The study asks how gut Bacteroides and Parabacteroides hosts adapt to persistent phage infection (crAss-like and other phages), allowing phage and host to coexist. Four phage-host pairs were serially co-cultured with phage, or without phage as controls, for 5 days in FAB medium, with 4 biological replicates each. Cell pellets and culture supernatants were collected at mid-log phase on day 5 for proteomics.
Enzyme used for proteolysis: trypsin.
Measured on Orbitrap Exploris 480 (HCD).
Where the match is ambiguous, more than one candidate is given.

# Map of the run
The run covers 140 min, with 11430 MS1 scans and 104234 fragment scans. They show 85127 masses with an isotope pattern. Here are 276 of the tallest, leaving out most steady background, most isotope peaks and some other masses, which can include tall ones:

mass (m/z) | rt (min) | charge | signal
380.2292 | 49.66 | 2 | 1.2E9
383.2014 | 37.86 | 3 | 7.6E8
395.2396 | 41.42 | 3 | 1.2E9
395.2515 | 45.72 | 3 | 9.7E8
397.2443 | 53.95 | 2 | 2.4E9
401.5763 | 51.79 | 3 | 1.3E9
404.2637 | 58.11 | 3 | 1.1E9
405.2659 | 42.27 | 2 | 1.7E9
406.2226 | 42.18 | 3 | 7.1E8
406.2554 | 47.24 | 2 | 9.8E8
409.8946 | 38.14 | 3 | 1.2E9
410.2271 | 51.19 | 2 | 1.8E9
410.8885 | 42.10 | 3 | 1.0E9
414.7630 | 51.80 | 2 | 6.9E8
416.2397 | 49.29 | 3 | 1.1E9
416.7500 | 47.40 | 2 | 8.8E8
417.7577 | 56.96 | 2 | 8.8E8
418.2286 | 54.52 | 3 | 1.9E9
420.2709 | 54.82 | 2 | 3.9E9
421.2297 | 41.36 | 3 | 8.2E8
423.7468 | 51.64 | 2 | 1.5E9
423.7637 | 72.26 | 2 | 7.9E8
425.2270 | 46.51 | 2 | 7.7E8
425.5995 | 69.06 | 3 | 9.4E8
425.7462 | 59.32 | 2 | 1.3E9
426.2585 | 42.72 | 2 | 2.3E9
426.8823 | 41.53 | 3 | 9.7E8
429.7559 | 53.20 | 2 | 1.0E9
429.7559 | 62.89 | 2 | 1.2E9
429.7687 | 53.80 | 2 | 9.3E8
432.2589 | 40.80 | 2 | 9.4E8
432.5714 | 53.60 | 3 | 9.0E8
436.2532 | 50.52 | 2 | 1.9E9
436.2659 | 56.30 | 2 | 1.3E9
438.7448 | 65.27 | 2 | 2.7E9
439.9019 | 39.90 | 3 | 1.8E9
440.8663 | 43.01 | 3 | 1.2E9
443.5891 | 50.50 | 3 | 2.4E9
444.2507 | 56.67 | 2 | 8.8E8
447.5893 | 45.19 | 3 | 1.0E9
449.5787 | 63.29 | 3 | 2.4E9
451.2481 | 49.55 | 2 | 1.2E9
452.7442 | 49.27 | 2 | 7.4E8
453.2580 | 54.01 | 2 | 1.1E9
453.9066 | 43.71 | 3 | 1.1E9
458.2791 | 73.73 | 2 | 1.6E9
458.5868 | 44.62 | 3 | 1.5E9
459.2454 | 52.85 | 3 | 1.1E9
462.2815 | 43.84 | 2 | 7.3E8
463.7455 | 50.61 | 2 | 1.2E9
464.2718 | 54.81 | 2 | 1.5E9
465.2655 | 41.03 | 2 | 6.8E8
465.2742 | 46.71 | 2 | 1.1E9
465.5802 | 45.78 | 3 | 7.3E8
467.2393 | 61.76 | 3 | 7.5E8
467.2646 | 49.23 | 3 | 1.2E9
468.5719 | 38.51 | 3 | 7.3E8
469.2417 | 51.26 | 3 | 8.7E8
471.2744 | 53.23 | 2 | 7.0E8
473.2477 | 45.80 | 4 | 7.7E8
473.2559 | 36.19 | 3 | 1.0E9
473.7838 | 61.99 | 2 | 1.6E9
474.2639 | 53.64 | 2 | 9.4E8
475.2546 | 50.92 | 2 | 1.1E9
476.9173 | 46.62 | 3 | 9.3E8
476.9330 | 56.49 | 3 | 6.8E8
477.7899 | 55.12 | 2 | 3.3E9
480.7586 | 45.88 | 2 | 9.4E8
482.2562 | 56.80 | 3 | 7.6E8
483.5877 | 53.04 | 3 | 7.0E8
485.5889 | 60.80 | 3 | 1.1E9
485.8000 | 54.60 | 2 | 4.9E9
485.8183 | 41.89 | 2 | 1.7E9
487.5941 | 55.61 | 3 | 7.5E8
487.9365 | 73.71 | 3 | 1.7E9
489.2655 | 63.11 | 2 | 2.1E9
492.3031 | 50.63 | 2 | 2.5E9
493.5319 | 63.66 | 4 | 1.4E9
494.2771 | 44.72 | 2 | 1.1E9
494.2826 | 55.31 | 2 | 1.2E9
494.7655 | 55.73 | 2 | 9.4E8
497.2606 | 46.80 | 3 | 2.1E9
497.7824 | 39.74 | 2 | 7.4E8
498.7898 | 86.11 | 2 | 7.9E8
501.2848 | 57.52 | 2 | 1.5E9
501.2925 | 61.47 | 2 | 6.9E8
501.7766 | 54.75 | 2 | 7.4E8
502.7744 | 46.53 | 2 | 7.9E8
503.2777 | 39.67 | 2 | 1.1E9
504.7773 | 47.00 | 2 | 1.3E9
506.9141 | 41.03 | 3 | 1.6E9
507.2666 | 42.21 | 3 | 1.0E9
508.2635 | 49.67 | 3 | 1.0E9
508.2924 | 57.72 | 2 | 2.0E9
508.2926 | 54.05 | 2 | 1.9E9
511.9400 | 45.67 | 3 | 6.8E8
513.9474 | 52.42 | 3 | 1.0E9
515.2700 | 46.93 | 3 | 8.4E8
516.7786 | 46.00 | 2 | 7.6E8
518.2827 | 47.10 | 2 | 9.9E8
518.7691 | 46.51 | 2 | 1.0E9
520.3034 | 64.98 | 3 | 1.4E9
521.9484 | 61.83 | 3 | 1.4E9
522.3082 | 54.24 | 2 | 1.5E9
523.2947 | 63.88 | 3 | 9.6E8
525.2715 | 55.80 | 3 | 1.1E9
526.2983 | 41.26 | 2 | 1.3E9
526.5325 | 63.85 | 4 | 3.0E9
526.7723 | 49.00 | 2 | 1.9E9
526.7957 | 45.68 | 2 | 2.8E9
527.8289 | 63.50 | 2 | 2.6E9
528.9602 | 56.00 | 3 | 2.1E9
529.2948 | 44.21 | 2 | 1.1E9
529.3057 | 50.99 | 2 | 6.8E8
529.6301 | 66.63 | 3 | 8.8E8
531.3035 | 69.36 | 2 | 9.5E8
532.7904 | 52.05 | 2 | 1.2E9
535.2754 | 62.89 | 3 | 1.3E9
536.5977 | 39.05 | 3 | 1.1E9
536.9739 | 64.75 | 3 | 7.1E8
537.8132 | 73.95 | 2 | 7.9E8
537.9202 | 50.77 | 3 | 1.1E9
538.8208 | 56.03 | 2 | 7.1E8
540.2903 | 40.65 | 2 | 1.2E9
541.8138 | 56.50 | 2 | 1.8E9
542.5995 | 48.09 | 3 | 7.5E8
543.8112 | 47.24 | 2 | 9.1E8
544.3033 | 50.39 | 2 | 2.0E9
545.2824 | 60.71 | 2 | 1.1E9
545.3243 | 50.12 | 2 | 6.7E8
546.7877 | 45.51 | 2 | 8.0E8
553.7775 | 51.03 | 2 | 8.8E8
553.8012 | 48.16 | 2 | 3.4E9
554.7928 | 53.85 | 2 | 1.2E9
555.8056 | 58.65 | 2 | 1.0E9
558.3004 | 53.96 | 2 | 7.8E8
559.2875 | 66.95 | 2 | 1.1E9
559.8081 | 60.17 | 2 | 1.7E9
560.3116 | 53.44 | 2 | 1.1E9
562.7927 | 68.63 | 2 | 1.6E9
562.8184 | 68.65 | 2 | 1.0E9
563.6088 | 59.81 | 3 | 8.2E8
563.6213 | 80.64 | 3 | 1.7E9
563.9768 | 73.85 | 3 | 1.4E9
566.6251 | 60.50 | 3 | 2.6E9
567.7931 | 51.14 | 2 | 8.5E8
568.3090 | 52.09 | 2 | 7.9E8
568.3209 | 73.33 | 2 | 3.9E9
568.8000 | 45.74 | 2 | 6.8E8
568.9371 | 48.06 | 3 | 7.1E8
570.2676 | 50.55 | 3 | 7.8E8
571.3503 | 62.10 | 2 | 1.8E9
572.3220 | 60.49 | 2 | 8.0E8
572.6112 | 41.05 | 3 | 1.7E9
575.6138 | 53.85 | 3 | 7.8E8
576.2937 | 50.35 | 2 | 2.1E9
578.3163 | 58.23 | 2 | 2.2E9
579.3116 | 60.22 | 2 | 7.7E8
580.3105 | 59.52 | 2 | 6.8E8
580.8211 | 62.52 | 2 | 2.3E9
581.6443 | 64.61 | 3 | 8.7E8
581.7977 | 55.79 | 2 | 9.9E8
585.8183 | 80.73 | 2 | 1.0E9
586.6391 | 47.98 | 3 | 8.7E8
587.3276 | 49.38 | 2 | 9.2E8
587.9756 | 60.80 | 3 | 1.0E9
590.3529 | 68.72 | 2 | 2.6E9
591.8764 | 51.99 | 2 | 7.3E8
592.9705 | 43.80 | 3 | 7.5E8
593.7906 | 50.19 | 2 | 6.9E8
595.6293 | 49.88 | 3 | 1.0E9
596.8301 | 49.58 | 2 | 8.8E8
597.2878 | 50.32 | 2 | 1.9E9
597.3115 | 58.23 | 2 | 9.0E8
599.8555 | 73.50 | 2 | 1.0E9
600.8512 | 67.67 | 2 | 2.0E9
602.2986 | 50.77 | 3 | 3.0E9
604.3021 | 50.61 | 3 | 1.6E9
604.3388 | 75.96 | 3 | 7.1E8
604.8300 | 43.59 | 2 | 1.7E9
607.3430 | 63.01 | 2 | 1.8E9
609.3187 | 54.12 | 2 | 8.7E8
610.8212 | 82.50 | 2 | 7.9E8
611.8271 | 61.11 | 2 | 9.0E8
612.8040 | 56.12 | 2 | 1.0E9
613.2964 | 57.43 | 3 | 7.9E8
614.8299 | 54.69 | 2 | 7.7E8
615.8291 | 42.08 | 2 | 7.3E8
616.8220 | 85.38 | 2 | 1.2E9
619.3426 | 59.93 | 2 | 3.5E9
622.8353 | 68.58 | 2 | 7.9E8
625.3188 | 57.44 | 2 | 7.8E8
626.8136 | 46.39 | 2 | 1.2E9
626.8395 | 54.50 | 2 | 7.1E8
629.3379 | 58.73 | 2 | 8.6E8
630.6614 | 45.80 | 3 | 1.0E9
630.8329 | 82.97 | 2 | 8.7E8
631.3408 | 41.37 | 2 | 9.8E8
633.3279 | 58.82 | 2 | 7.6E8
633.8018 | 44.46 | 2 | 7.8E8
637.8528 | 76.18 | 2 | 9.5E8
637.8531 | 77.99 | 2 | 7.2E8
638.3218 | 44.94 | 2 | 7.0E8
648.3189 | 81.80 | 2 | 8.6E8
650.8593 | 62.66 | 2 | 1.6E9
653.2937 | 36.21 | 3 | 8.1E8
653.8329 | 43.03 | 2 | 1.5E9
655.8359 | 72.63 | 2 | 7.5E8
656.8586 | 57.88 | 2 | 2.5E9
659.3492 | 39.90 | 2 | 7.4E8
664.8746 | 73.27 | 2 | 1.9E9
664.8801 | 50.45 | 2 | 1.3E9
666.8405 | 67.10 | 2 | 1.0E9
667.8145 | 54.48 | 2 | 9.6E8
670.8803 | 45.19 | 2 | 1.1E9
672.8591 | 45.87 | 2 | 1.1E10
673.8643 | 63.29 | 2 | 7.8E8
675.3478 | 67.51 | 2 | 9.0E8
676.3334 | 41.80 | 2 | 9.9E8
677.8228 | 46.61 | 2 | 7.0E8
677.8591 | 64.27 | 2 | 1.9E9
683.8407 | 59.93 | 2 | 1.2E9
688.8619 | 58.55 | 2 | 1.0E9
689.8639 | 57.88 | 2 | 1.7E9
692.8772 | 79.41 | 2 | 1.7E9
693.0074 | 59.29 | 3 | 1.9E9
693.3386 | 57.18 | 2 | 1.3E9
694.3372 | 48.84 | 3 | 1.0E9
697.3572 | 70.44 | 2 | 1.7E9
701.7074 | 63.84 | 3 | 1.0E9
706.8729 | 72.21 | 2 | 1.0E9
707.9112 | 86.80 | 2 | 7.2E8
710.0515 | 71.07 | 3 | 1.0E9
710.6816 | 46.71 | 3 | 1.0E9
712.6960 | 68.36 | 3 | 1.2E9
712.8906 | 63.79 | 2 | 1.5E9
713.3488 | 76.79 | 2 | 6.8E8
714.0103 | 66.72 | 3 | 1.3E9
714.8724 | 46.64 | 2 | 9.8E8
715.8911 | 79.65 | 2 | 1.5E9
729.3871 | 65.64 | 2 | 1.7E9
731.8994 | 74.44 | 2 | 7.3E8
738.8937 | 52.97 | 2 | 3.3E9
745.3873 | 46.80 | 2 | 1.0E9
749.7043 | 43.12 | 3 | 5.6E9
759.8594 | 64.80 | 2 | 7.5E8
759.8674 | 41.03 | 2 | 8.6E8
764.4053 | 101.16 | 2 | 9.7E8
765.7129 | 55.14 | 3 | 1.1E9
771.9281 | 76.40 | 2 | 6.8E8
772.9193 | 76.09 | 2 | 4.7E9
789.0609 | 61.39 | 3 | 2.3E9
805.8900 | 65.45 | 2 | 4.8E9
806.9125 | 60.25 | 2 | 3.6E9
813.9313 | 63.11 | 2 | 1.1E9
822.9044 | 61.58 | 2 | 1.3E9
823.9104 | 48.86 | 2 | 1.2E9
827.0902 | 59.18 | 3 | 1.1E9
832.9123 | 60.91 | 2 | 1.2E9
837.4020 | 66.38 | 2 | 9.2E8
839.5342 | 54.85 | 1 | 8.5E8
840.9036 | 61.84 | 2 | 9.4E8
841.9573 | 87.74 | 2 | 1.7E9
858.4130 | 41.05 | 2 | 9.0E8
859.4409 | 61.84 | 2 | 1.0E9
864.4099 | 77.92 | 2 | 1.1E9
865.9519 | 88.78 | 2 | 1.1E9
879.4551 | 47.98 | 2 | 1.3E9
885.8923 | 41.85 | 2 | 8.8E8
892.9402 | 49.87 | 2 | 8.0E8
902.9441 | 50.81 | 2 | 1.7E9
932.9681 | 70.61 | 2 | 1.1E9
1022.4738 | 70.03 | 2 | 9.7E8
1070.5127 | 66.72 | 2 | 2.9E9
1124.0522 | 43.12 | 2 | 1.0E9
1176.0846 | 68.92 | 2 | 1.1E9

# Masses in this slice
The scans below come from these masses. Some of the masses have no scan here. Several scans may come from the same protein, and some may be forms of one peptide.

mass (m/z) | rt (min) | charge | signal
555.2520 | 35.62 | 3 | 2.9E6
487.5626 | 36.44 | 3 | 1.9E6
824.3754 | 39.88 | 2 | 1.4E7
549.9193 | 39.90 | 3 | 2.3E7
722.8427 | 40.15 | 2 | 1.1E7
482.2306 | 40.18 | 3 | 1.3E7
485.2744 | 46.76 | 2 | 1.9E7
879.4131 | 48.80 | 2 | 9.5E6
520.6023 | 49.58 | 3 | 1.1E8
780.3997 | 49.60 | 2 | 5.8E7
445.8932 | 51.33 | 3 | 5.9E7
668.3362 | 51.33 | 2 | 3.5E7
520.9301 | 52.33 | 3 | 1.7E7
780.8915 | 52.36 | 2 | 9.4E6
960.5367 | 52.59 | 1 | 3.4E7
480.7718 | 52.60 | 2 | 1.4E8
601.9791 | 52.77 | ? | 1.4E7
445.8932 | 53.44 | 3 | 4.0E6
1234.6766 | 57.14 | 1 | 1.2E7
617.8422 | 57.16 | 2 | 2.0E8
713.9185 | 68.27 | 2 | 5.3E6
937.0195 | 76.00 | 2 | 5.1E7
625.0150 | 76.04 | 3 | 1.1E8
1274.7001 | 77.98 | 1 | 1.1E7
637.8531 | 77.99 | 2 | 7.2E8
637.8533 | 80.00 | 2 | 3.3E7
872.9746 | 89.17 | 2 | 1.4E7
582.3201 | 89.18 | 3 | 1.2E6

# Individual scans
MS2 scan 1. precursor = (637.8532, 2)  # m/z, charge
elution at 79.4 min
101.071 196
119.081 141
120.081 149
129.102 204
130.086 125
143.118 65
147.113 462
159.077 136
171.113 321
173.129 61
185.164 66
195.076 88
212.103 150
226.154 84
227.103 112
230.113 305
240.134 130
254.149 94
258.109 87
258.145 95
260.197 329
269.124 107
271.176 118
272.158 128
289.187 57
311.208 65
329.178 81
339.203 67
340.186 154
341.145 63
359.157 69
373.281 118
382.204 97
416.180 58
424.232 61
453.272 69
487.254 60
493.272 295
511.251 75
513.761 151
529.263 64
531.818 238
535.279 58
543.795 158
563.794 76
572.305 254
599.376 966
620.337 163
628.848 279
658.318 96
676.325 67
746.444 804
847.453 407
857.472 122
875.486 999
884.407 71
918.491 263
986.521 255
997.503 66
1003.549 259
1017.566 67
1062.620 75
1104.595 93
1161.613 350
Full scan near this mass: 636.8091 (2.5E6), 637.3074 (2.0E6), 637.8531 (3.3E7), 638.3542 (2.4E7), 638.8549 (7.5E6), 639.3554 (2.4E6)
ID: LGTQEFPEILK, confident
Source protein: TonB-dependent receptor (DWX27_23840, A0A3E4KRE7, Bacteroides intestinalis)
Ion assignments:
y1 147.113
y2 260.197
y3 373.281
y5 599.376
y6 746.444
y7 875.486
y8 1003.549
y9 1104.595
y10 1161.613
b2 171.113
b3 272.158
b5 529.263
b6 676.325
y1-H2O 129.102
y1-NH3 130.086
y7-H2O 857.472
y8-NH3 986.521
y8-H2O²⁺ 493.272
y9-H2O²⁺ 543.795
y10-H2O²⁺ 572.305
b3-H2O 254.149
b5-H2O 511.251
b6-H2O 658.318
b8-H2O 884.407
b9-H2O 997.503
a2 143.118
parent-H2O²⁺ 628.848
int. GT 159.077
int. TQ-H2O 212.103
int. PE 227.103
int. TQ 230.113
int. QE 258.109
int. PEI 340.186
int. TQE-H2O 341.145
int. TQE 359.157
int. GTQE 416.180
int. PEIL 453.272
int. FPEI 487.254
immonium Q 101.071
immonium F 120.081

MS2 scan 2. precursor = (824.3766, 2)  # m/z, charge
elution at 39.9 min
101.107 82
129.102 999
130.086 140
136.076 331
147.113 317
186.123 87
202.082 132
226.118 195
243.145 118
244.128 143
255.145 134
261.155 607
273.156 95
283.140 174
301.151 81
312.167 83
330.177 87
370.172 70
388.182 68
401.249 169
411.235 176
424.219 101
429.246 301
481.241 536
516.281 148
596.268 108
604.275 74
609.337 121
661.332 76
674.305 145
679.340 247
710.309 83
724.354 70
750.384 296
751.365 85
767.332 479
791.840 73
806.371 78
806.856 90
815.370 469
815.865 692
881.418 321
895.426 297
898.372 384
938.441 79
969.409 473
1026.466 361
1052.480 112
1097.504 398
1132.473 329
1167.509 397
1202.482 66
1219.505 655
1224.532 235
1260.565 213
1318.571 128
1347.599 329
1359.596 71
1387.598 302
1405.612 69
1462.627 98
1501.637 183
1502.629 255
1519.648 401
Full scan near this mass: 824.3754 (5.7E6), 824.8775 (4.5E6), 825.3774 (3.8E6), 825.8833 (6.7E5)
ID: KGGSVSYAMGNDGYNK, confident
Source protein: TonB-dependent receptor (DWX27_23840, A0A3E4KRE7, Bacteroides intestinalis)
Ion assignments:
y1 147.113
y2 261.155
y3 424.219
y4 481.241
y5 596.268
y6 710.309
y7 767.332
y8 898.372
y9 969.409
y10 1132.473
y11 1219.505
y12 1318.571
y13 1405.612
y14 1462.627
y15 1519.648
b2 186.123
b3 243.145
b4 330.177
b5 429.246
b6 516.281
b7 679.340
b8 750.384
b9 881.418
b10 938.441
b11 1052.480
b12 1167.509
b13 1224.532
b14 1387.598
b15 1501.637
y1-H2O 129.102
y1-NH3 130.086
y2-NH3 244.128
y11-NH3 1202.482
y15-NH3 1502.629
b3-NH3 226.118
b4-H2O 312.167
b5-H2O 411.235
b7-H2O 661.332
a1 101.107
a5 401.249
a14 1359.596
parent-H2O²⁺ 815.370
parent-NH3²⁺ 815.865
int. GGS 202.082
int. GGSV 301.151
immonium Y 136.076

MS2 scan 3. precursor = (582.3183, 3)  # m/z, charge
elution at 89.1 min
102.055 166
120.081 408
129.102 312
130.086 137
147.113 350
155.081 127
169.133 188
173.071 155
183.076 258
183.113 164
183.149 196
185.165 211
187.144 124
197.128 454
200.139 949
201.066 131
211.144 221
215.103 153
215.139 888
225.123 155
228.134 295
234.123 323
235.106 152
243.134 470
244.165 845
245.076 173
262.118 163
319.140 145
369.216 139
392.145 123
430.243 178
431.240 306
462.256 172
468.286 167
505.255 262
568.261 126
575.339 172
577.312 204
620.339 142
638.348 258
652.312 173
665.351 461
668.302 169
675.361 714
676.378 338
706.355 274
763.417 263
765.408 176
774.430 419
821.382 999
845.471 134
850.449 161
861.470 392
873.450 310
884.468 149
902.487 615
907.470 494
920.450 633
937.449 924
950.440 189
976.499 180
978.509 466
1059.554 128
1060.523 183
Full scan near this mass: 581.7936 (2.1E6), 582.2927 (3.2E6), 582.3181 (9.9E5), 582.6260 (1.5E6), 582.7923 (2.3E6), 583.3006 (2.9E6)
ID: TPVAVSTIDPVFIEEK, fairly confident
Source protein: TonB-dependent receptor (DWX27_23840, A0A3E4KRE7, Bacteroides intestinalis)
Ion assignments:
y1 147.113
y5 665.351
y7 861.470
y7²⁺ 431.240
y8 976.499
b4 369.216
b5 468.286
b9 884.468
y1-H2O 129.102
y1-NH3 130.086
y14-NH3²⁺ 765.408
b7-H2O 638.348
immonium E 102.055
immonium F 120.081
Looks chimeric with: ELVDEFWPK, 2+, precursor 581.79. Ions: b2 243.134, y2 244.165, y3 430.243, y4 577.312, y5 706.355, y6 821.382, y7 920.450

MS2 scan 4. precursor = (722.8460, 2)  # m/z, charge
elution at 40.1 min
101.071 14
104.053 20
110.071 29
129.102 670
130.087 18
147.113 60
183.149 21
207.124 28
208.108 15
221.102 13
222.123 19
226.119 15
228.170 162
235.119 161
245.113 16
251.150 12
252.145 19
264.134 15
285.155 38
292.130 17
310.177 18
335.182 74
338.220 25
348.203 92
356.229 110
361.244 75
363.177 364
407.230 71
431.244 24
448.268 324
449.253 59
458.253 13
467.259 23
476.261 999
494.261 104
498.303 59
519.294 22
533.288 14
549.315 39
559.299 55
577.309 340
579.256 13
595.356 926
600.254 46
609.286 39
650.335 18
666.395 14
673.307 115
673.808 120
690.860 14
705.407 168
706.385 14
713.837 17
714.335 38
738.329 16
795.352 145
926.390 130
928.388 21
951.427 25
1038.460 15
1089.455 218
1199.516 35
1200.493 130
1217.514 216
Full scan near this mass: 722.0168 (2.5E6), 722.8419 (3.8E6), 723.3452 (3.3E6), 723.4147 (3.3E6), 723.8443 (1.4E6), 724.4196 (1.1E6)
ID: VKQYMGEDSPYK, confident
Source protein: TonB-dependent receptor (DWX27_23840, A0A3E4KRE7, Bacteroides intestinalis)
Ion assignments:
y1 147.113
y2 310.177
y3 407.230
y4 494.261
y5 609.286
y6 738.329
y7 795.352
y8 926.390
y9 1089.455
y10 1217.514
y11²⁺ 673.307
b2 228.170
b3 356.229
b4 519.294
b5 650.335
b8 951.427
b9 1038.460
y1-H2O 129.102
y1-NH3 130.087
y10-NH3 1200.493
y10-H2O²⁺ 600.254
b3-H2O 338.220
parent-H2O²⁺ 713.837
parent-NH3²⁺ 714.335
immonium Q 101.071
immonium M 104.053
y11²⁺ iso1 673.808

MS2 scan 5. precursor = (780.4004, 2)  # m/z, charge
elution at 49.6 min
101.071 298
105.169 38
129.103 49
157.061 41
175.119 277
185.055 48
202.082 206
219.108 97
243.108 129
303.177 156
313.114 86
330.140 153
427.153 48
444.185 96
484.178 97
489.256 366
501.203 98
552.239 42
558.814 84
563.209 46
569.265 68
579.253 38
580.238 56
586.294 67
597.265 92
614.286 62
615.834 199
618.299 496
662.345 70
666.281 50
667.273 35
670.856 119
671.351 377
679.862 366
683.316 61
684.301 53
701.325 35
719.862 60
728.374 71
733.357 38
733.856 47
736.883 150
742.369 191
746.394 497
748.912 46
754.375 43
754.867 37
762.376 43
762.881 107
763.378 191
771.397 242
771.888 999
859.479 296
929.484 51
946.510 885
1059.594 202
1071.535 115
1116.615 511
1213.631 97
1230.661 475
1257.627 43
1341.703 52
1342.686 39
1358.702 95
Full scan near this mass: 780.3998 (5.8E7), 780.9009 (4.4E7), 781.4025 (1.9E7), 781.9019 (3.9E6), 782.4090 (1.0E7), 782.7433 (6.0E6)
ID: SNQNGLSIKEWQR, confident
Source protein: TonB-dependent receptor (DWX27_23840, A0A3E4KRE7, Bacteroides intestinalis)
Ion assignments:
y1 175.119
y2 303.177
y3 489.256
y4 618.299
y5 746.394
y6 859.479
y7 946.510
y8 1059.594
y9 1116.615
y9²⁺ 558.814
y10 1230.661
y10²⁺ 615.834
y11²⁺ 679.862
y12²⁺ 736.883
b2 202.082
b3 330.140
b4 444.185
b5 501.203
b6 614.286
b7 701.325
b10 1071.535
b11 1257.627
y7-NH3 929.484
y10-NH3 1213.631
y11-H2O²⁺ 670.856
y11-NH3²⁺ 671.351
b2-NH3 185.055
b3-NH3 313.114
b4-NH3 427.153
b5-NH3 484.178
b6-NH3 597.265
b7-H2O 683.316
b7-NH3 684.301
a6 586.294
parent-H2O²⁺ 771.397
parent-NH3²⁺ 771.888
int. NQ 243.108
immonium Q 101.071

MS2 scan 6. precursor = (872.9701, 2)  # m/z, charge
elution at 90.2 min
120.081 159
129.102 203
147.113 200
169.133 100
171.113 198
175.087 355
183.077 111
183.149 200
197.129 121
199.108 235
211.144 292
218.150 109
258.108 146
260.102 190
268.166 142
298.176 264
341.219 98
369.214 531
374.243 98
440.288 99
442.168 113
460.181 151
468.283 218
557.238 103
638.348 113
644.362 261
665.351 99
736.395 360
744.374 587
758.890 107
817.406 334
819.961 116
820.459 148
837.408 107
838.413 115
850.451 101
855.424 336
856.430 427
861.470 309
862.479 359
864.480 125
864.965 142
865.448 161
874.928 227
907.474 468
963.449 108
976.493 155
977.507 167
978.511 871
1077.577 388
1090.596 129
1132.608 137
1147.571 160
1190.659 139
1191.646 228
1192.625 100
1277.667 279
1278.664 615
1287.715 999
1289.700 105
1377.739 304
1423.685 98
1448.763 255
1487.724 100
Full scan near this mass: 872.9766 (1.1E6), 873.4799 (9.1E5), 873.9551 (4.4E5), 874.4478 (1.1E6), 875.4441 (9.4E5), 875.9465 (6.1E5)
The same neutral mass as scan 3, in a different charge state. Shared peaks include scan 3's b4, b5, y1, y5, y7 and y8.
ID: TPVAVSTIDPVFIEEK, confident
Source protein: TonB-dependent receptor (DWX27_23840, A0A3E4KRE7, Bacteroides intestinalis)
Ion assignments:
y1 147.113
y5 665.351
y7 861.470
y8 976.493
y11 1277.667
b2 199.108
b3 298.176
b4 369.214
b5 468.283
y1-H2O 129.102
b7-H2O 638.348
a2 171.113
a4 341.219
a5 440.288
immonium F 120.081

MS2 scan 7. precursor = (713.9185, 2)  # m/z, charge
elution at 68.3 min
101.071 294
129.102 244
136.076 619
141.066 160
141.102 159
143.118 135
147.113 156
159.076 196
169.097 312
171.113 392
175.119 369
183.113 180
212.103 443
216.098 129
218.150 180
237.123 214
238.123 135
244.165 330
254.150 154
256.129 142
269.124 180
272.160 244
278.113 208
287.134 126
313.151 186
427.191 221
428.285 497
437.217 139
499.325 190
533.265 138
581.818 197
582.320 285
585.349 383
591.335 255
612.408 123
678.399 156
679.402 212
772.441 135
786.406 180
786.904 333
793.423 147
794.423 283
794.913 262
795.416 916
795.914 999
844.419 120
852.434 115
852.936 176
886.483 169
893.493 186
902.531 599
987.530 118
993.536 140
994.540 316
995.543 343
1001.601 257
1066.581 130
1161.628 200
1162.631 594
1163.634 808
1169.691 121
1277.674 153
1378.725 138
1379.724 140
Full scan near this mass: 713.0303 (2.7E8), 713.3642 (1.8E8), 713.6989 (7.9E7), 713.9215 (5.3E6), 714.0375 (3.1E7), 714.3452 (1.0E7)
ID: VASPAVGGSINIITK, confident
Source protein: TonB-dependent receptor (DWX27_23840, A0A3E4KRE7, Bacteroides intestinalis)
Ion assignments:
y1 147.113
y9 902.531
y10 1001.601
y12 1169.691
y12²⁺ 585.349
b2 171.113
b7 582.320
b12 1066.581
y1-H2O 129.102
a2 143.118
Looks chimeric with: GTQFVSNASC[Carbamidomethyl]TTNC[Carbamidomethyl]LAPIAK, 3+, precursor 714.01. Ions: b2 159.076, y2 218.150, b3 287.134, y4 428.285, y5 499.325, y6 612.408, y7 772.441, y8 886.483, y9 987.530

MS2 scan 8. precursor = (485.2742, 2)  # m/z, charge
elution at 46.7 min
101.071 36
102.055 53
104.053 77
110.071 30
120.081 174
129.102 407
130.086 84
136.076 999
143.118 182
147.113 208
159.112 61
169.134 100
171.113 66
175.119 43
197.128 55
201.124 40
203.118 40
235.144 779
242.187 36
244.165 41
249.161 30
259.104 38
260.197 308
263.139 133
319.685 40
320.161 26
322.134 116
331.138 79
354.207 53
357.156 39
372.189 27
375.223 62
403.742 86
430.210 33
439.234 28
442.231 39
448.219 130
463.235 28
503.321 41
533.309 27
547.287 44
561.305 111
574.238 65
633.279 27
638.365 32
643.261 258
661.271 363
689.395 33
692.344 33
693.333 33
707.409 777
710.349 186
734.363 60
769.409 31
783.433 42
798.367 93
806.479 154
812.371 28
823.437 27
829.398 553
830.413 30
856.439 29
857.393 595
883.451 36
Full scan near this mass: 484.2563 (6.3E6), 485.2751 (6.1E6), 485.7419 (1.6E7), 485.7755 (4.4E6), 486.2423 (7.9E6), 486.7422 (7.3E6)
ID: YVGFKDLK, confident
Source protein: TonB-dependent receptor (DWX27_23840, A0A3E4KRE7, Bacteroides intestinalis)
Ion assignments:
y1 147.113
y2 260.197
y3 375.223
y4 503.321
y6 707.409
y6²⁺ 354.207
y7 806.479
y7²⁺ 403.742
b2 263.139
b3 320.161
b6 710.349
b7 823.437
y1-H2O 129.102
y1-NH3 130.086
y2-H2O 242.187
y6-H2O 689.395
b6-H2O 692.344
b6-NH3 693.333
a2 235.144
int. GFKD 448.219
immonium F 120.081
immonium Y 136.076

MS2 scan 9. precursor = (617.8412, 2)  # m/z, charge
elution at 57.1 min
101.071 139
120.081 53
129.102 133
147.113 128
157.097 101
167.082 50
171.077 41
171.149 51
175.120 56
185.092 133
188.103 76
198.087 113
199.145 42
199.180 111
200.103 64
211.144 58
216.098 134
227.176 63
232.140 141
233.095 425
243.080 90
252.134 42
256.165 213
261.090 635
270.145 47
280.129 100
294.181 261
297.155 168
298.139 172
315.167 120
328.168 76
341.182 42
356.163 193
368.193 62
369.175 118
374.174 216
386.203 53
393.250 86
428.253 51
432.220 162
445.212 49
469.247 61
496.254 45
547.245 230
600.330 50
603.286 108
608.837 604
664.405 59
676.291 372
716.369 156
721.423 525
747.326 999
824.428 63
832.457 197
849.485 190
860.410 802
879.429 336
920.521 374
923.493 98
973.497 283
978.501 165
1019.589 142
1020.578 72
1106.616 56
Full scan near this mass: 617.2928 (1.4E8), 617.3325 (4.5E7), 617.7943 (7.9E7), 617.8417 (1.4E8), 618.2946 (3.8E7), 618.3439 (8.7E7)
ID: QSVAQGGTLVFK, confident
Source protein: TonB-dependent receptor (DWX27_23840, A0A3E4KRE7, Bacteroides intestinalis)
Ion assignments:
y1 147.113
y2 294.181
y3 393.250
y6 664.405
y7 721.423
y8 849.485
y9 920.521
y10 1019.589
y11 1106.616
b2 216.098
b3 315.167
b4 386.203
y1-H2O 129.102
y8-NH3 832.457
b2-H2O 198.087
b3-H2O 297.155
b3-NH3 298.139
b4-H2O 368.193
b4-NH3 369.175
b5-H2O 496.254
b9-H2O 824.428
b10-H2O 923.493
a1 101.071
a2 188.103
parent-H2O²⁺ 608.837
immonium F 120.081
Looks chimeric with: EMILAEDAEGR, 2+, precursor 617.29. Ions: y1 175.120, y2 232.140, b2 261.090, b3 374.174, y4 432.220, y5 547.245, y6 676.291, y7 747.326, y8 860.410, y9 973.497

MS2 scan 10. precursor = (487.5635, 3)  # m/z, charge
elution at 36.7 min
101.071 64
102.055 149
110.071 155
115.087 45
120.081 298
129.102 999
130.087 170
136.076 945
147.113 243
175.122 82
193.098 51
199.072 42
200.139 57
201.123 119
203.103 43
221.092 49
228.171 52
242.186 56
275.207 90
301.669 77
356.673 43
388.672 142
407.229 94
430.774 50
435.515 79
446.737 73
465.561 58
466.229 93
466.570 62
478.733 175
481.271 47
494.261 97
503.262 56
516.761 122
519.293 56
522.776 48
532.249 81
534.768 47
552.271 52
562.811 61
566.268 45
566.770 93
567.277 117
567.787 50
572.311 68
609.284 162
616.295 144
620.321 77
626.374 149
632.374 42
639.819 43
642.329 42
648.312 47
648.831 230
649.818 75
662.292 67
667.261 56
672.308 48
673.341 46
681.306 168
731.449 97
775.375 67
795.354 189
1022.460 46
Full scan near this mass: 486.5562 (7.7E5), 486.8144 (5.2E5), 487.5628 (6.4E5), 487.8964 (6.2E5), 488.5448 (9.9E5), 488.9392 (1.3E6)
Compared with scan 4, this peptide measures about 15.99 Da heavier. Recurring here: that scan's b2, b4, y1, y3, y4, y5 and y7. Moved by the same mass, divided by the ion's charge: that scan's y11²⁺ to 681.306.
ID: VKQYM[Oxidation]GEDSPYK, confident
Source protein: TonB-dependent receptor (DWX27_23840, A0A3E4KRE7, Bacteroides intestinalis)
Ion assignments:
y1 147.113
y3 407.229
y4 494.261
y5 609.284
y7 795.354
y11²⁺ 681.306
b2 228.171
b4 519.293
y1-H2O 129.102
y1-NH3 130.087
b5-H2O 648.312
parent-CH4SO³⁺ 466.229
immonium Q 101.071
immonium E 102.055
immonium Y 136.076

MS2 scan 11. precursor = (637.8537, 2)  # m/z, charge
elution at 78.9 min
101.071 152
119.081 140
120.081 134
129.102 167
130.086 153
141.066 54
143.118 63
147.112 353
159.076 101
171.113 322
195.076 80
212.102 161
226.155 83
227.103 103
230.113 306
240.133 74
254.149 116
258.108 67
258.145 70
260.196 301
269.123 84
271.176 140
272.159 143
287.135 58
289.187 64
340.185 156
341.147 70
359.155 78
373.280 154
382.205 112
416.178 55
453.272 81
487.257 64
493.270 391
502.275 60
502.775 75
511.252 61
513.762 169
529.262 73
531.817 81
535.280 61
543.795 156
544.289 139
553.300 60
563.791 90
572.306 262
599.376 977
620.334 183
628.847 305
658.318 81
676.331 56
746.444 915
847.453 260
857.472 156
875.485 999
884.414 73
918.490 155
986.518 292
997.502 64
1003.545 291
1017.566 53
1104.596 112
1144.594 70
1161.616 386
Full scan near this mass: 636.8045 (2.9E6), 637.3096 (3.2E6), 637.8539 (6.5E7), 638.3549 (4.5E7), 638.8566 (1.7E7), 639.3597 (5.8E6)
Same precursor as scan 1 and at about the same time. The peaks in common include that scan's y2, y3, y5, y6, y7, y8, y9 and y10.
ID: LGTQEFPEILK, confident
Source protein: TonB-dependent receptor (DWX27_23840, A0A3E4KRE7, Bacteroides intestinalis)
Ion assignments:
y1 147.112
y2 260.196
y3 373.280
y5 599.376
y6 746.444
y7 875.485
y8 1003.545
y8²⁺ 502.275
y9 1104.596
y10 1161.616
b2 171.113
b3 272.159
b5 529.262
b6 676.331
y1-H2O 129.102
y1-NH3 130.086
y7-H2O 857.472
y8-NH3 986.518
y8-H2O²⁺ 493.270
y9-H2O²⁺ 543.795
y9-NH3²⁺ 544.289
y10-NH3 1144.594
y10-H2O²⁺ 572.306
b3-H2O 254.149
b4-H2O 382.205
b5-H2O 511.252
b6-H2O 658.318
b8-H2O 884.414
b9-H2O 997.502
a2 143.118
parent-H2O²⁺ 628.847
int. GT-H2O 141.066
int. GT 159.076
int. TQ-H2O 212.102
int. PE 227.103
int. TQ 230.113
int. QE 258.108
int. GTQ-H2O 269.123
int. GTQ 287.135
int. PEI 340.185
int. TQE-H2O 341.147
int. TQE 359.155
int. GTQE 416.178
int. PEIL 453.272
int. FPEI 487.257
immonium Q 101.071
immonium F 120.081
y8²⁺ iso1 502.775

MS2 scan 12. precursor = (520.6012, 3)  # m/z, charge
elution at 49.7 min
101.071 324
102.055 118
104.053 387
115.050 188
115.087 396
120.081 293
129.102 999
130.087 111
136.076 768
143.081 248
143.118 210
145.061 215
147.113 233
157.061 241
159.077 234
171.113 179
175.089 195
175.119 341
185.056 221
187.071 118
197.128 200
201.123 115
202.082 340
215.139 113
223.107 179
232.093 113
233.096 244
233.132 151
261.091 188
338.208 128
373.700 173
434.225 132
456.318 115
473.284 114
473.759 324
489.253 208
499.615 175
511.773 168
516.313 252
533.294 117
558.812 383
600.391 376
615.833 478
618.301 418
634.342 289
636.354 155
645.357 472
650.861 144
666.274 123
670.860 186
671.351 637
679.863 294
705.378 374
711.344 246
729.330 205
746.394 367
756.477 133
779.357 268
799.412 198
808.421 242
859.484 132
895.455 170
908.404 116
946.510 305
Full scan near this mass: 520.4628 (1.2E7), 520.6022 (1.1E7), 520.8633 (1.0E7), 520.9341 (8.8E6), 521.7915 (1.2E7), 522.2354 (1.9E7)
The same neutral mass as scan 5, at another charge and at about the same time. Recurring here: scan 5's y3, y4, y5, y6, y7, y9²⁺, y10²⁺ and y11²⁺.
ID: SNQNGLSIKEWQR, confident
Source protein: TonB-dependent receptor (DWX27_23840, A0A3E4KRE7, Bacteroides intestinalis)
Ion assignments:
y1 175.119
y3 489.253
y4 618.301
y5 746.394
y5²⁺ 373.700
y6 859.484
y7 946.510
y7²⁺ 473.759
y9²⁺ 558.812
y10²⁺ 615.833
y11²⁺ 679.863
b2 202.082
y11-H2O²⁺ 670.860
y11-NH3²⁺ 671.351
b2-NH3 185.056
immonium Q 101.071
immonium E 102.055
Looks chimeric with: SGSYEEVLR, 2+, precursor 520.26. Ions: b2 145.061, b3 232.093, y4 516.313, y5 645.357, y6 808.421, y7 895.455

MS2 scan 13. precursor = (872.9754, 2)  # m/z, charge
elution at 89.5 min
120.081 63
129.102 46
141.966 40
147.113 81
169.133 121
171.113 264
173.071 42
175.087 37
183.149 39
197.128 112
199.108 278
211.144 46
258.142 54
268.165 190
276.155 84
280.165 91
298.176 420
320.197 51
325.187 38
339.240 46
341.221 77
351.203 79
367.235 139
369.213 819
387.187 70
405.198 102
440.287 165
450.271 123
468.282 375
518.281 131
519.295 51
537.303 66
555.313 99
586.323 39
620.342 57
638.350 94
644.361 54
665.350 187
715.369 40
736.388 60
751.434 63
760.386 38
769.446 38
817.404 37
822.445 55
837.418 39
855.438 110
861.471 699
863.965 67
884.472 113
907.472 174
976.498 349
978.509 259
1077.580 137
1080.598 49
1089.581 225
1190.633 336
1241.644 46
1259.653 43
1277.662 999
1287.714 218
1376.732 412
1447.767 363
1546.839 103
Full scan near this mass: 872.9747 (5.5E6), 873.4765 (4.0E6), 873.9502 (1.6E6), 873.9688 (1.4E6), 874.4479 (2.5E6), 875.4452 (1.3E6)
The same neutral mass as scan 3, at another charge and at about the same time. Recurring here: scan 3's b4, b5, b9, y1, y5, y7 and y8.
ID: TPVAVSTIDPVFIEEK, confident
Source protein: TonB-dependent receptor (DWX27_23840, A0A3E4KRE7, Bacteroides intestinalis)
Ion assignments:
y1 147.113
y2 276.155
y3 405.198
y4 518.281
y5 665.350
y7 861.471
y8 976.498
y9 1089.581
y10 1190.633
y11 1277.662
y12 1376.732
y13 1447.767
y14 1546.839
y15²⁺ 822.445
b2 199.108
b3 298.176
b4 369.213
b5 468.282
b6 555.313
b8 769.446
b9 884.472
b11 1080.598
y1-H2O 129.102
y2-H2O 258.142
y3-H2O 387.187
y11-H2O 1259.653
b3-H2O 280.165
b4-H2O 351.203
b5-H2O 450.271
b6-H2O 537.303
b7-H2O 638.350
b8-H2O 751.434
a2 171.113
a4 341.221
a5 440.287
parent-H2O²⁺ 863.965
int. PV-CO 169.133
int. PV 197.128
int. PVA 268.165
int. PVAV 367.235
int. PVFIE 586.323
int. PVFIEE 715.369
immonium F 120.081

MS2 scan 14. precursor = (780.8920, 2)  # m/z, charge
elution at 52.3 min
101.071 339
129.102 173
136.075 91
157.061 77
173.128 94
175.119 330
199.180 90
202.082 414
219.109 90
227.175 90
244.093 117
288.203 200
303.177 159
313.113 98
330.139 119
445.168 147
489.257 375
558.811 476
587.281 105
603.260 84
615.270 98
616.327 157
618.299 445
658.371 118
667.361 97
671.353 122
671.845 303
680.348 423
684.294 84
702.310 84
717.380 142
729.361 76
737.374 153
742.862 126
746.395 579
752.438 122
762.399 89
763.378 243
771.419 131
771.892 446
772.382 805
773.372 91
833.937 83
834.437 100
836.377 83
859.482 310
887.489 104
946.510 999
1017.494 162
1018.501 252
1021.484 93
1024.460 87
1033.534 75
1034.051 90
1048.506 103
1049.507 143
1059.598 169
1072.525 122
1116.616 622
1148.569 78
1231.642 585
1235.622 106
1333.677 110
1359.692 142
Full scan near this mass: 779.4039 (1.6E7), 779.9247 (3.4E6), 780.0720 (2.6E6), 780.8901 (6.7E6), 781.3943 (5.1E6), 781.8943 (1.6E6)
Against scan 5, this peptide measures about 0.98 Da heavier. Recurring here: scan 5's y3, y4, y5, y6, y7, y8, y9 and y9²⁺. Shifted by that mass: that scan's b4 to 445.168, b6 to 615.270, b7 to 702.310, b10 to 1072.525, y10 to 1231.642.
ID: SNQN[Deamidated]GLSIKEWQR, confident
Source protein: TonB-dependent receptor (DWX27_23840, A0A3E4KRE7, Bacteroides intestinalis)
Ion assignments:
y1 175.119
y2 303.177
y3 489.257
y4 618.299
y5 746.395
y6 859.482
y7 946.510
y8 1059.598
y9 1116.616
y9²⁺ 558.811
y10 1231.642
y10²⁺ 616.327
y11 1359.692
y11²⁺ 680.348
y12²⁺ 737.374
b2 202.082
b3 330.139
b4 445.168
b6 615.270
b7 702.310
b10 1072.525
y5-NH3 729.361
y11-H2O²⁺ 671.353
y11-NH3²⁺ 671.845
b3-NH3 313.113
b7-H2O 684.294
a6 587.281
parent-H2O²⁺ 771.892
parent-NH3²⁺ 772.382
int. QN[Deamidated] 244.093
immonium Q 101.071

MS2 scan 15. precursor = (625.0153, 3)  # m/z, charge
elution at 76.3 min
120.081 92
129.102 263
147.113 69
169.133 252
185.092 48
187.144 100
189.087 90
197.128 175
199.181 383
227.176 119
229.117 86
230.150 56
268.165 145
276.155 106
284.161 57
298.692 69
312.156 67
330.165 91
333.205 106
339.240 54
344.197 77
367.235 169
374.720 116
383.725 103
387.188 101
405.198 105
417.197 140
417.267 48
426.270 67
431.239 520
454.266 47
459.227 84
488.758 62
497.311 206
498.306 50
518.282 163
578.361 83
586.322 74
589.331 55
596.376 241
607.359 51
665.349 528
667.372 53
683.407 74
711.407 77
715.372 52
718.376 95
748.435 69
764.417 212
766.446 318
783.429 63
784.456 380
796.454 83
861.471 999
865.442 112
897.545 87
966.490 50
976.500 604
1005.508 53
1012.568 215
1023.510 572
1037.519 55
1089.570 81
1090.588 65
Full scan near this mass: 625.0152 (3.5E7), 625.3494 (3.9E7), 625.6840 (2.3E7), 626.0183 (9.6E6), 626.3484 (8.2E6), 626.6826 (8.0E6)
Against scan 13, this peptide measures about 128.09 Da heavier. Recurring here: that scan's y1, y2, y3, y4, y5, y7 and y8. Shifted by that mass: that scan's b3 to 426.270 (b4 here), b4 to 497.311 (b5 here), b5 to 596.376 (b6 here), b6 to 683.407 (b7 here), b8 to 897.545 (b9 here).
ID: KTPVAVSTIDPVFIEEK, confident
Source protein: TonB-dependent receptor (DWX27_23840, A0A3E4KRE7, Bacteroides intestinalis)
Ion assignments:
y1 147.113
y2 276.155
y3 405.198
y4 518.282
y5 665.349
y6 764.417
y7 861.471
y7²⁺ 431.239
y8 976.500
y8²⁺ 488.758
b2 230.150
b4 426.270
b5 497.311
b6 596.376
b6²⁺ 298.692
b7 683.407
b8 784.456
b9 897.545
b10 1012.568
y1-H2O 129.102
y3-H2O 387.188
b6-H2O 578.361
b7-H2O²⁺ 333.205
b8-H2O 766.446
b8-H2O²⁺ 383.725
int. PV-CO 169.133
int. ST 189.087
int. PV 197.128
int. ID 229.117
int. PVA 268.165
int. DPV 312.156
int. TID 330.165
int. PVF 344.197
int. PVAV 367.235
int. STID 417.197
int. PVAVS 454.266
int. DPVF 459.227
int. PVFIE 586.322
immonium F 120.081
Looks chimeric with: IIGTFEEITAR, 2+, precursor 625.35. Ions: b2 227.176, y5 589.331, y6 718.376, y7 865.442, y8 966.490, y9 1023.510

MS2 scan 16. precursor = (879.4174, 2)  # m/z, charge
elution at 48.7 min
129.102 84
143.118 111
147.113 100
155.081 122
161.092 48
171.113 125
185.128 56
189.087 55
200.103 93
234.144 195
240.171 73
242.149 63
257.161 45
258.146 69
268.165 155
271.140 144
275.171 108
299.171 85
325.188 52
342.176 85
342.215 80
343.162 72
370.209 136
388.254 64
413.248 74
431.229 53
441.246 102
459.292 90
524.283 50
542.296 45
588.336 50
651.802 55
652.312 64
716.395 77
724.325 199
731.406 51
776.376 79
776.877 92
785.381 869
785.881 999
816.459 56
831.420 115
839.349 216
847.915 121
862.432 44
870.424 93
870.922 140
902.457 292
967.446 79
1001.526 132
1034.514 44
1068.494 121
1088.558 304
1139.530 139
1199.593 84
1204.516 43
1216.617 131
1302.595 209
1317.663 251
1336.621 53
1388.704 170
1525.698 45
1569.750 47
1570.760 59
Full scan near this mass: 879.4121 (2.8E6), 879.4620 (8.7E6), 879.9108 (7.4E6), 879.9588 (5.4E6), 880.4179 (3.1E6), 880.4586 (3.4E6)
ID: STPGIYATKDGGGFGDSK, confident
Source protein: TonB-dependent receptor (DWX27_23840, A0A3E4KRE7, Bacteroides intestinalis)
Ion assignments:
y1 147.113
y2 234.144
y8 724.325
y9 839.349
y10 967.446
y11 1068.494
y12 1139.530
y13 1302.595
y13²⁺ 651.802
y16 1569.750
y16²⁺ 785.381
b2 189.087
b4 343.162
b10 1034.514
y1-H2O 129.102
y16-H2O²⁺ 776.376
b9-NH3 902.457
a2 161.092
a3 258.146
int. PGI 268.165
int. PGIY 431.229
y16-H2O²⁺ iso1 776.877
y16²⁺ iso1 785.881
y16 iso1 1570.760
Looks chimeric with: AVAGAATQSVADQEAIQK, 2+, precursor 879.46. Ions: b2 171.113, b3 242.149, y2 275.171, b4 299.171, b5 370.209, y3 388.254, b6 441.246, y4 459.292, b7 542.296, y5 588.336, y6 716.395, y7 831.420, y9 1001.526, y10 1088.558, y11 1216.617, y12 1317.663, y13 1388.704

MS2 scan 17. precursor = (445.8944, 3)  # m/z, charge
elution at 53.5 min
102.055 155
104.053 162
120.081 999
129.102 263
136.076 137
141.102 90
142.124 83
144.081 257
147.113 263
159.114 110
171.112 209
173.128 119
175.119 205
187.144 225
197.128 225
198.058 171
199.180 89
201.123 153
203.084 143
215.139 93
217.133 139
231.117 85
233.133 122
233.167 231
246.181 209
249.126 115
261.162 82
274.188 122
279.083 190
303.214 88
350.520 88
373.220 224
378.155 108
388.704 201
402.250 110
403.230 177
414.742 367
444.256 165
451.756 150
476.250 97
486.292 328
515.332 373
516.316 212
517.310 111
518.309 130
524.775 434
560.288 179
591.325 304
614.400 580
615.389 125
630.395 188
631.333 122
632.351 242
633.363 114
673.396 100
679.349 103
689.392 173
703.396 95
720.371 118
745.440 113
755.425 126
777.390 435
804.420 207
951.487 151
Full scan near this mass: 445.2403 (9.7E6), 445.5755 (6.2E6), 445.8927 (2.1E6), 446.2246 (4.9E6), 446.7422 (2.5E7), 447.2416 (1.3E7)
ID: DGGGFGDSKINIR, fairly confident
Source protein: TonB-dependent receptor (DWX27_23840, A0A3E4KRE7, Bacteroides intestinalis)
Ion assignments:
y1 175.119
y3 402.250
y4 515.332
y8²⁺ 451.756
immonium F 120.081

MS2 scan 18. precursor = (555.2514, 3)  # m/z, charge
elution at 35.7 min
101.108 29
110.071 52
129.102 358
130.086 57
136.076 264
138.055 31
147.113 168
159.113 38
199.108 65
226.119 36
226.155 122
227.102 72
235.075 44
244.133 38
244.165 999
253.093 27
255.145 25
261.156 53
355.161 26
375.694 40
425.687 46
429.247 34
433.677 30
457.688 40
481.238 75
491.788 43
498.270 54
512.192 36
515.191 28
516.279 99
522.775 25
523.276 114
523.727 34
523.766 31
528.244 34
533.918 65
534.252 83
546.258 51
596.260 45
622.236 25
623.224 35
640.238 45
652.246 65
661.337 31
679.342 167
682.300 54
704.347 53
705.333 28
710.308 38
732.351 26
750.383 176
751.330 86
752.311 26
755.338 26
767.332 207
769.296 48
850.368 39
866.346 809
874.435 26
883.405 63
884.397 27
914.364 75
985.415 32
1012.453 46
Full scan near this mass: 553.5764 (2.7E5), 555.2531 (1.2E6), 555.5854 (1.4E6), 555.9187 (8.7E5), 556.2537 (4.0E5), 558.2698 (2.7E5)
Relative to scan 2, the neutral mass is about 15.99 Da heavier. Shared peaks include scan 2's b7, b8, y1, y2, y4, y5, y6 and y7. Moved by the same mass: that scan's y8 to 914.364, y9 to 985.415.
ID: KGGSVSYAM[Oxidation]GNDGYNK, confident
Source protein: TonB-dependent receptor (DWX27_23840, A0A3E4KRE7, Bacteroides intestinalis)
Ion assignments:
y1 147.113
y2 261.156
y4 481.238
y5 596.260
y6 710.308
y7 767.332
y8 914.364
y8²⁺ 457.688
y9 985.415
b5 429.247
b6 516.279
b7 679.342
b8 750.383
b8²⁺ 375.694
y1-H2O 129.102
y1-NH3 130.086
y2-NH3 244.133
y8-CH4SO 850.368
y8-CH4SO²⁺ 425.687
b3-NH3 226.119
b6-H2O 498.270
b7-H2O 661.337
a1 101.108
parent-CH4SO³⁺ 533.918
immonium Y 136.076
parent-CH4SO³⁺ iso1 534.252

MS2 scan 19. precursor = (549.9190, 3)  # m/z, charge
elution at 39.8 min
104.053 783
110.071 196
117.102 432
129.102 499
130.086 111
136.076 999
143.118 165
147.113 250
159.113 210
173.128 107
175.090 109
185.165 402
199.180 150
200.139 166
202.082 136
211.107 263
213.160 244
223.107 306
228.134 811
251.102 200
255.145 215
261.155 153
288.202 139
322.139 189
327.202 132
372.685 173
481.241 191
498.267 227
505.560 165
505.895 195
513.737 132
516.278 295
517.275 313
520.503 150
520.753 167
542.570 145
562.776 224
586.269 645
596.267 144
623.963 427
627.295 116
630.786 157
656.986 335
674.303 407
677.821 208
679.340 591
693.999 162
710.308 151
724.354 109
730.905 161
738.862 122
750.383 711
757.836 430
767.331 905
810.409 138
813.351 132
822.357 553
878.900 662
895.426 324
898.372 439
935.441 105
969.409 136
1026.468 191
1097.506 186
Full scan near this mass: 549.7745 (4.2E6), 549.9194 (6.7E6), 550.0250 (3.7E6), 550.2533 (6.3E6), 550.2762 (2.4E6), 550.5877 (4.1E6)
Same neutral mass as scan 2, at another charge and at about the same time. The peaks in common include that scan's y1, y2, y4, y5, y6, y7, y8 and y9.
ID: KGGSVSYAMGNDGYNK, confident
Source protein: TonB-dependent receptor (DWX27_23840, A0A3E4KRE7, Bacteroides intestinalis)
Ion assignments:
y1 147.113
y2 261.155
y4 481.241
y5 596.267
y6 710.308
y7 767.331
y8 898.372
y9 969.409
b6 516.278
b7 679.340
b8 750.383
y1-H2O 129.102
y1-NH3 130.086
b6-H2O 498.267
int. GGS 202.082
int. SYA 322.139
immonium M 104.053
immonium Y 136.076

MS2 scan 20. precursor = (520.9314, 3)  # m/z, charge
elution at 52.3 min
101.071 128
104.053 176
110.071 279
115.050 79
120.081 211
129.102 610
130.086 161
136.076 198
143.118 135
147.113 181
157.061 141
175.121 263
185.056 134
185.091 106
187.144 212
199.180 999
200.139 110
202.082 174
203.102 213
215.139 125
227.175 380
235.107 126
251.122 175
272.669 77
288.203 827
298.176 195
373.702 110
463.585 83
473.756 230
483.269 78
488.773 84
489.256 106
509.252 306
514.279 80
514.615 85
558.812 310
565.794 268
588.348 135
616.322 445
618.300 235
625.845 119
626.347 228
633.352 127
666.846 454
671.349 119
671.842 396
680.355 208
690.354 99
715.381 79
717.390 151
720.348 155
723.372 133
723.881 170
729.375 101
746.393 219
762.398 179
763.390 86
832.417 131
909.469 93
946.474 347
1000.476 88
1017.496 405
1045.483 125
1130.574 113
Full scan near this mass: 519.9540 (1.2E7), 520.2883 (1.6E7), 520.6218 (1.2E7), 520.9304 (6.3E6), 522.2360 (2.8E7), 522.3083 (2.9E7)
Same neutral mass as scan 14, at another charge and at about the same time. Recurring here: that scan's b2, y1, y3, y4, y5, y9²⁺, y10²⁺ and y11²⁺.
ID: SNQN[Deamidated]GLSIKEWQR, confident
Source protein: TonB-dependent receptor (DWX27_23840, A0A3E4KRE7, Bacteroides intestinalis)
Ion assignments:
y1 175.121
y3 489.256
y4 618.300
y5 746.393
y5²⁺ 373.702
y7²⁺ 473.756
y9²⁺ 558.812
y10²⁺ 616.322
y11²⁺ 680.355
b2 202.082
y5-NH3 729.375
y11-H2O²⁺ 671.349
y11-NH3²⁺ 671.842
b2-NH3 185.056
immonium Q 101.071

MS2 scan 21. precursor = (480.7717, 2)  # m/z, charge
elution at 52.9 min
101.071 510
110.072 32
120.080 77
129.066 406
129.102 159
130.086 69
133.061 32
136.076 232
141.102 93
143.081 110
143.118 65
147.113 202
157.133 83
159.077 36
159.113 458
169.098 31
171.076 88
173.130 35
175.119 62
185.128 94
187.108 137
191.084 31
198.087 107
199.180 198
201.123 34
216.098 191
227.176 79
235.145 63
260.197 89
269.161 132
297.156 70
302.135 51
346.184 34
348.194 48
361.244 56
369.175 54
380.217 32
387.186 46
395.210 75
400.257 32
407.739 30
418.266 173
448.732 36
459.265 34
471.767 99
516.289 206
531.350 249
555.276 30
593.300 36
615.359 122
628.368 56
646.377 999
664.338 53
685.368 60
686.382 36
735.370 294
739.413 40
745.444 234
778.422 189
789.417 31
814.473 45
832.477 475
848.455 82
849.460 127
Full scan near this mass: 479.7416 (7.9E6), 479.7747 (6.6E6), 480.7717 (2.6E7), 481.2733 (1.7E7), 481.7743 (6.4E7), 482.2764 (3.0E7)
ID: GASVDLGTIK, confident
Source protein: TonB-dependent receptor (DWX27_23840, A0A3E4KRE7, Bacteroides intestinalis)
Ion assignments:
y1 147.113
y2 260.197
y3 361.244
y4 418.266
y5 531.350
y6 646.377
y7 745.444
y8 832.477
b2 129.066
b3 216.098
y1-H2O 129.102
y1-NH3 130.086
y4-H2O 400.257
y6-H2O 628.368
y8-H2O 814.473
y8-H2O²⁺ 407.739
b3-H2O 198.087
b4-H2O 297.156
a2 101.071
parent-H2O²⁺ 471.767
int. AS 159.077
int. SV-CO 159.113
int. SV-H2O 169.098
int. SV 187.108
int. SVD 302.135
int. DLGT 387.186

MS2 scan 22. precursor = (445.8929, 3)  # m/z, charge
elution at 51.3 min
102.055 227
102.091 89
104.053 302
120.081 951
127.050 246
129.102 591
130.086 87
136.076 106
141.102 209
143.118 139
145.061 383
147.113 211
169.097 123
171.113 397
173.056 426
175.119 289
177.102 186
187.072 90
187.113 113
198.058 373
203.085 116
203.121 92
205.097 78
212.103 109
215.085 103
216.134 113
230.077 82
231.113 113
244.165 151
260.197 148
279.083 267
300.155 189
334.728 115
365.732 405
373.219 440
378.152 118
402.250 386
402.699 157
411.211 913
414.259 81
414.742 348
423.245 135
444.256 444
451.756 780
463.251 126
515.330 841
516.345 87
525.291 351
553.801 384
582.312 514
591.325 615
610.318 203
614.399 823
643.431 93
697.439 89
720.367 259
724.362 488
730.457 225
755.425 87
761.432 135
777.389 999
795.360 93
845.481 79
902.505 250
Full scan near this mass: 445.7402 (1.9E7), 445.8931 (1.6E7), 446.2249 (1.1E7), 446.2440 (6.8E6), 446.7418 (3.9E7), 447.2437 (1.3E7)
The same precursor as scan 17, but 2 min earlier. Recurring here: scan 17's y1, y3, y4 and y8²⁺.
ID: DGGGFGDSKINIR, confident
Source protein: TonB-dependent receptor (DWX27_23840, A0A3E4KRE7, Bacteroides intestinalis)
Ion assignments:
y1 175.119
y3 402.250
y4 515.330
y5 643.431
y6 730.457
y6²⁺ 365.732
y7 845.481
y7²⁺ 423.245
y8 902.505
y8²⁺ 451.756
y9²⁺ 525.291
y10²⁺ 553.801
y11²⁺ 582.312
b2 173.056
b3 230.077
a2 145.061
immonium F 120.081

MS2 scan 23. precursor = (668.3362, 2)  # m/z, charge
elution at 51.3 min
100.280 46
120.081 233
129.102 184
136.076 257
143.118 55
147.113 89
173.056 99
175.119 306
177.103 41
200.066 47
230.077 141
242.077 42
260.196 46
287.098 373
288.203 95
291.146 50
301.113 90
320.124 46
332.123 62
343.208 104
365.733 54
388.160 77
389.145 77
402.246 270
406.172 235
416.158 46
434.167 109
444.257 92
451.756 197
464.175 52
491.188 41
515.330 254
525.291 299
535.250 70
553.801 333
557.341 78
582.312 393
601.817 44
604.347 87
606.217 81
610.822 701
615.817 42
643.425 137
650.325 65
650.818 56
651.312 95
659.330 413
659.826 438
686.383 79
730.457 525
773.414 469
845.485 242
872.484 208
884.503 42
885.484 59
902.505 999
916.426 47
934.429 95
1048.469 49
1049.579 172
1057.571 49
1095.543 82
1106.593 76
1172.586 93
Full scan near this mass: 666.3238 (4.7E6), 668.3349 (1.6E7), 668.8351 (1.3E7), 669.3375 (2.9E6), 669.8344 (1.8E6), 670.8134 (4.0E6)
The same neutral mass as scan 22, in a different charge state and at about the same time. Recurring here: that scan's y6, y6²⁺, y7, y8, y8²⁺, y9²⁺, y10²⁺ and y11²⁺.
ID: DGGGFGDSKINIR, confident
Source protein: TonB-dependent receptor (DWX27_23840, A0A3E4KRE7, Bacteroides intestinalis)
Ion assignments:
y1 175.119
y2 288.203
y3 402.246
y4 515.330
y5 643.425
y6 730.457
y6²⁺ 365.733
y7 845.485
y8 902.505
y8²⁺ 451.756
y9 1049.579
y9²⁺ 525.291
y10 1106.593
y10²⁺ 553.801
y11²⁺ 582.312
y12²⁺ 610.822
b2 173.056
b3 230.077
b4 287.098
b5 434.167
b6 491.188
b7 606.217
b10 934.429
b11 1048.469
y8-H2O 884.503
y8-NH3 885.484
y12-H2O²⁺ 601.817
b5-H2O 416.158
a5 406.172
parent-H2O²⁺ 659.330
parent-NH3²⁺ 659.826
int. FGD 320.124
immonium F 120.081

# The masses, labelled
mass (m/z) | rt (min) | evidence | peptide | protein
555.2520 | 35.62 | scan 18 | KGGSVSYAM[Oxidation]GNDGYNK | TonB-dependent receptor (A0A3E4KRE7)
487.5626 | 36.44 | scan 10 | VKQYM[Oxidation]GEDSPYK | TonB-dependent receptor (A0A3E4KRE7)
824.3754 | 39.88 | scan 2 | KGGSVSYAMGNDGYNK | TonB-dependent receptor (A0A3E4KRE7)
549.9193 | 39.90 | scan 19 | KGGSVSYAMGNDGYNK | TonB-dependent receptor (A0A3E4KRE7)
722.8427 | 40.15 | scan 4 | VKQYMGEDSPYK | TonB-dependent receptor (A0A3E4KRE7)
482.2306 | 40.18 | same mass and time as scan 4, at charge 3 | VKQYMGEDSPYK | TonB-dependent receptor (A0A3E4KRE7)
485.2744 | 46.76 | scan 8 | YVGFKDLK | TonB-dependent receptor (A0A3E4KRE7)
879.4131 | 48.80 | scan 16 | STPGIYATKDGGGFGDSK | TonB-dependent receptor (A0A3E4KRE7)
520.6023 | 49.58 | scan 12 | SNQNGLSIKEWQR | TonB-dependent receptor (A0A3E4KRE7)
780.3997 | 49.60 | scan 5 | SNQNGLSIKEWQR | TonB-dependent receptor (A0A3E4KRE7)
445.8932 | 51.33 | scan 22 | DGGGFGDSKINIR | TonB-dependent receptor (A0A3E4KRE7)
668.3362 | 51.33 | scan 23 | DGGGFGDSKINIR | TonB-dependent receptor (A0A3E4KRE7)
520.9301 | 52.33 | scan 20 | SNQN[Deamidated]GLSIKEWQR | TonB-dependent receptor (A0A3E4KRE7)
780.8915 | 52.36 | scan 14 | SNQN[Deamidated]GLSIKEWQR | TonB-dependent receptor (A0A3E4KRE7)
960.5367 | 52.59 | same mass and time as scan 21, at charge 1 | GASVDLGTIK | TonB-dependent receptor (A0A3E4KRE7)
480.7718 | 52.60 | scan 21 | GASVDLGTIK | TonB-dependent receptor (A0A3E4KRE7)
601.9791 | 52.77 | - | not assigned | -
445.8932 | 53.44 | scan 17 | DGGGFGDSKINIR | TonB-dependent receptor (A0A3E4KRE7)
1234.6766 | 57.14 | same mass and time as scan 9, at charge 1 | QSVAQGGTLVFK | TonB-dependent receptor (A0A3E4KRE7)
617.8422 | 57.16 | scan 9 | QSVAQGGTLVFK | TonB-dependent receptor (A0A3E4KRE7)
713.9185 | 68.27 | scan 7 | VASPAVGGSINIITK | TonB-dependent receptor (A0A3E4KRE7)
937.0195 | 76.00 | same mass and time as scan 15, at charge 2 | KTPVAVSTIDPVFIEEK | TonB-dependent receptor (A0A3E4KRE7)
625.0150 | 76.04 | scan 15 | KTPVAVSTIDPVFIEEK | TonB-dependent receptor (A0A3E4KRE7)
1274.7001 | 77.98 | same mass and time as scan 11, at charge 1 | LGTQEFPEILK | TonB-dependent receptor (A0A3E4KRE7)
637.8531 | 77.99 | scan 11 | LGTQEFPEILK | TonB-dependent receptor (A0A3E4KRE7)
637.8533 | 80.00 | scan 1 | LGTQEFPEILK | TonB-dependent receptor (A0A3E4KRE7)
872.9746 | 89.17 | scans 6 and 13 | TPVAVSTIDPVFIEEK | TonB-dependent receptor (A0A3E4KRE7)
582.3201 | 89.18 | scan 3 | TPVAVSTIDPVFIEEK | TonB-dependent receptor (A0A3E4KRE7)

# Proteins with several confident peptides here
- Scans 1, 2, 3, 4, 5, 6, 7, 8, 9, 10, 11, 12, 13, 14, 15, 16, 17, 18, 19, 20, 21, 22 and 23: 12 peptides of TonB-dependent receptor (DWX27_23840, A0A3E4KRE7, Bacteroides intestinalis). These scans cover residues 64-83, 90-99, 121-170, 220-234, 240-255 and 323-347 of its 899 residues.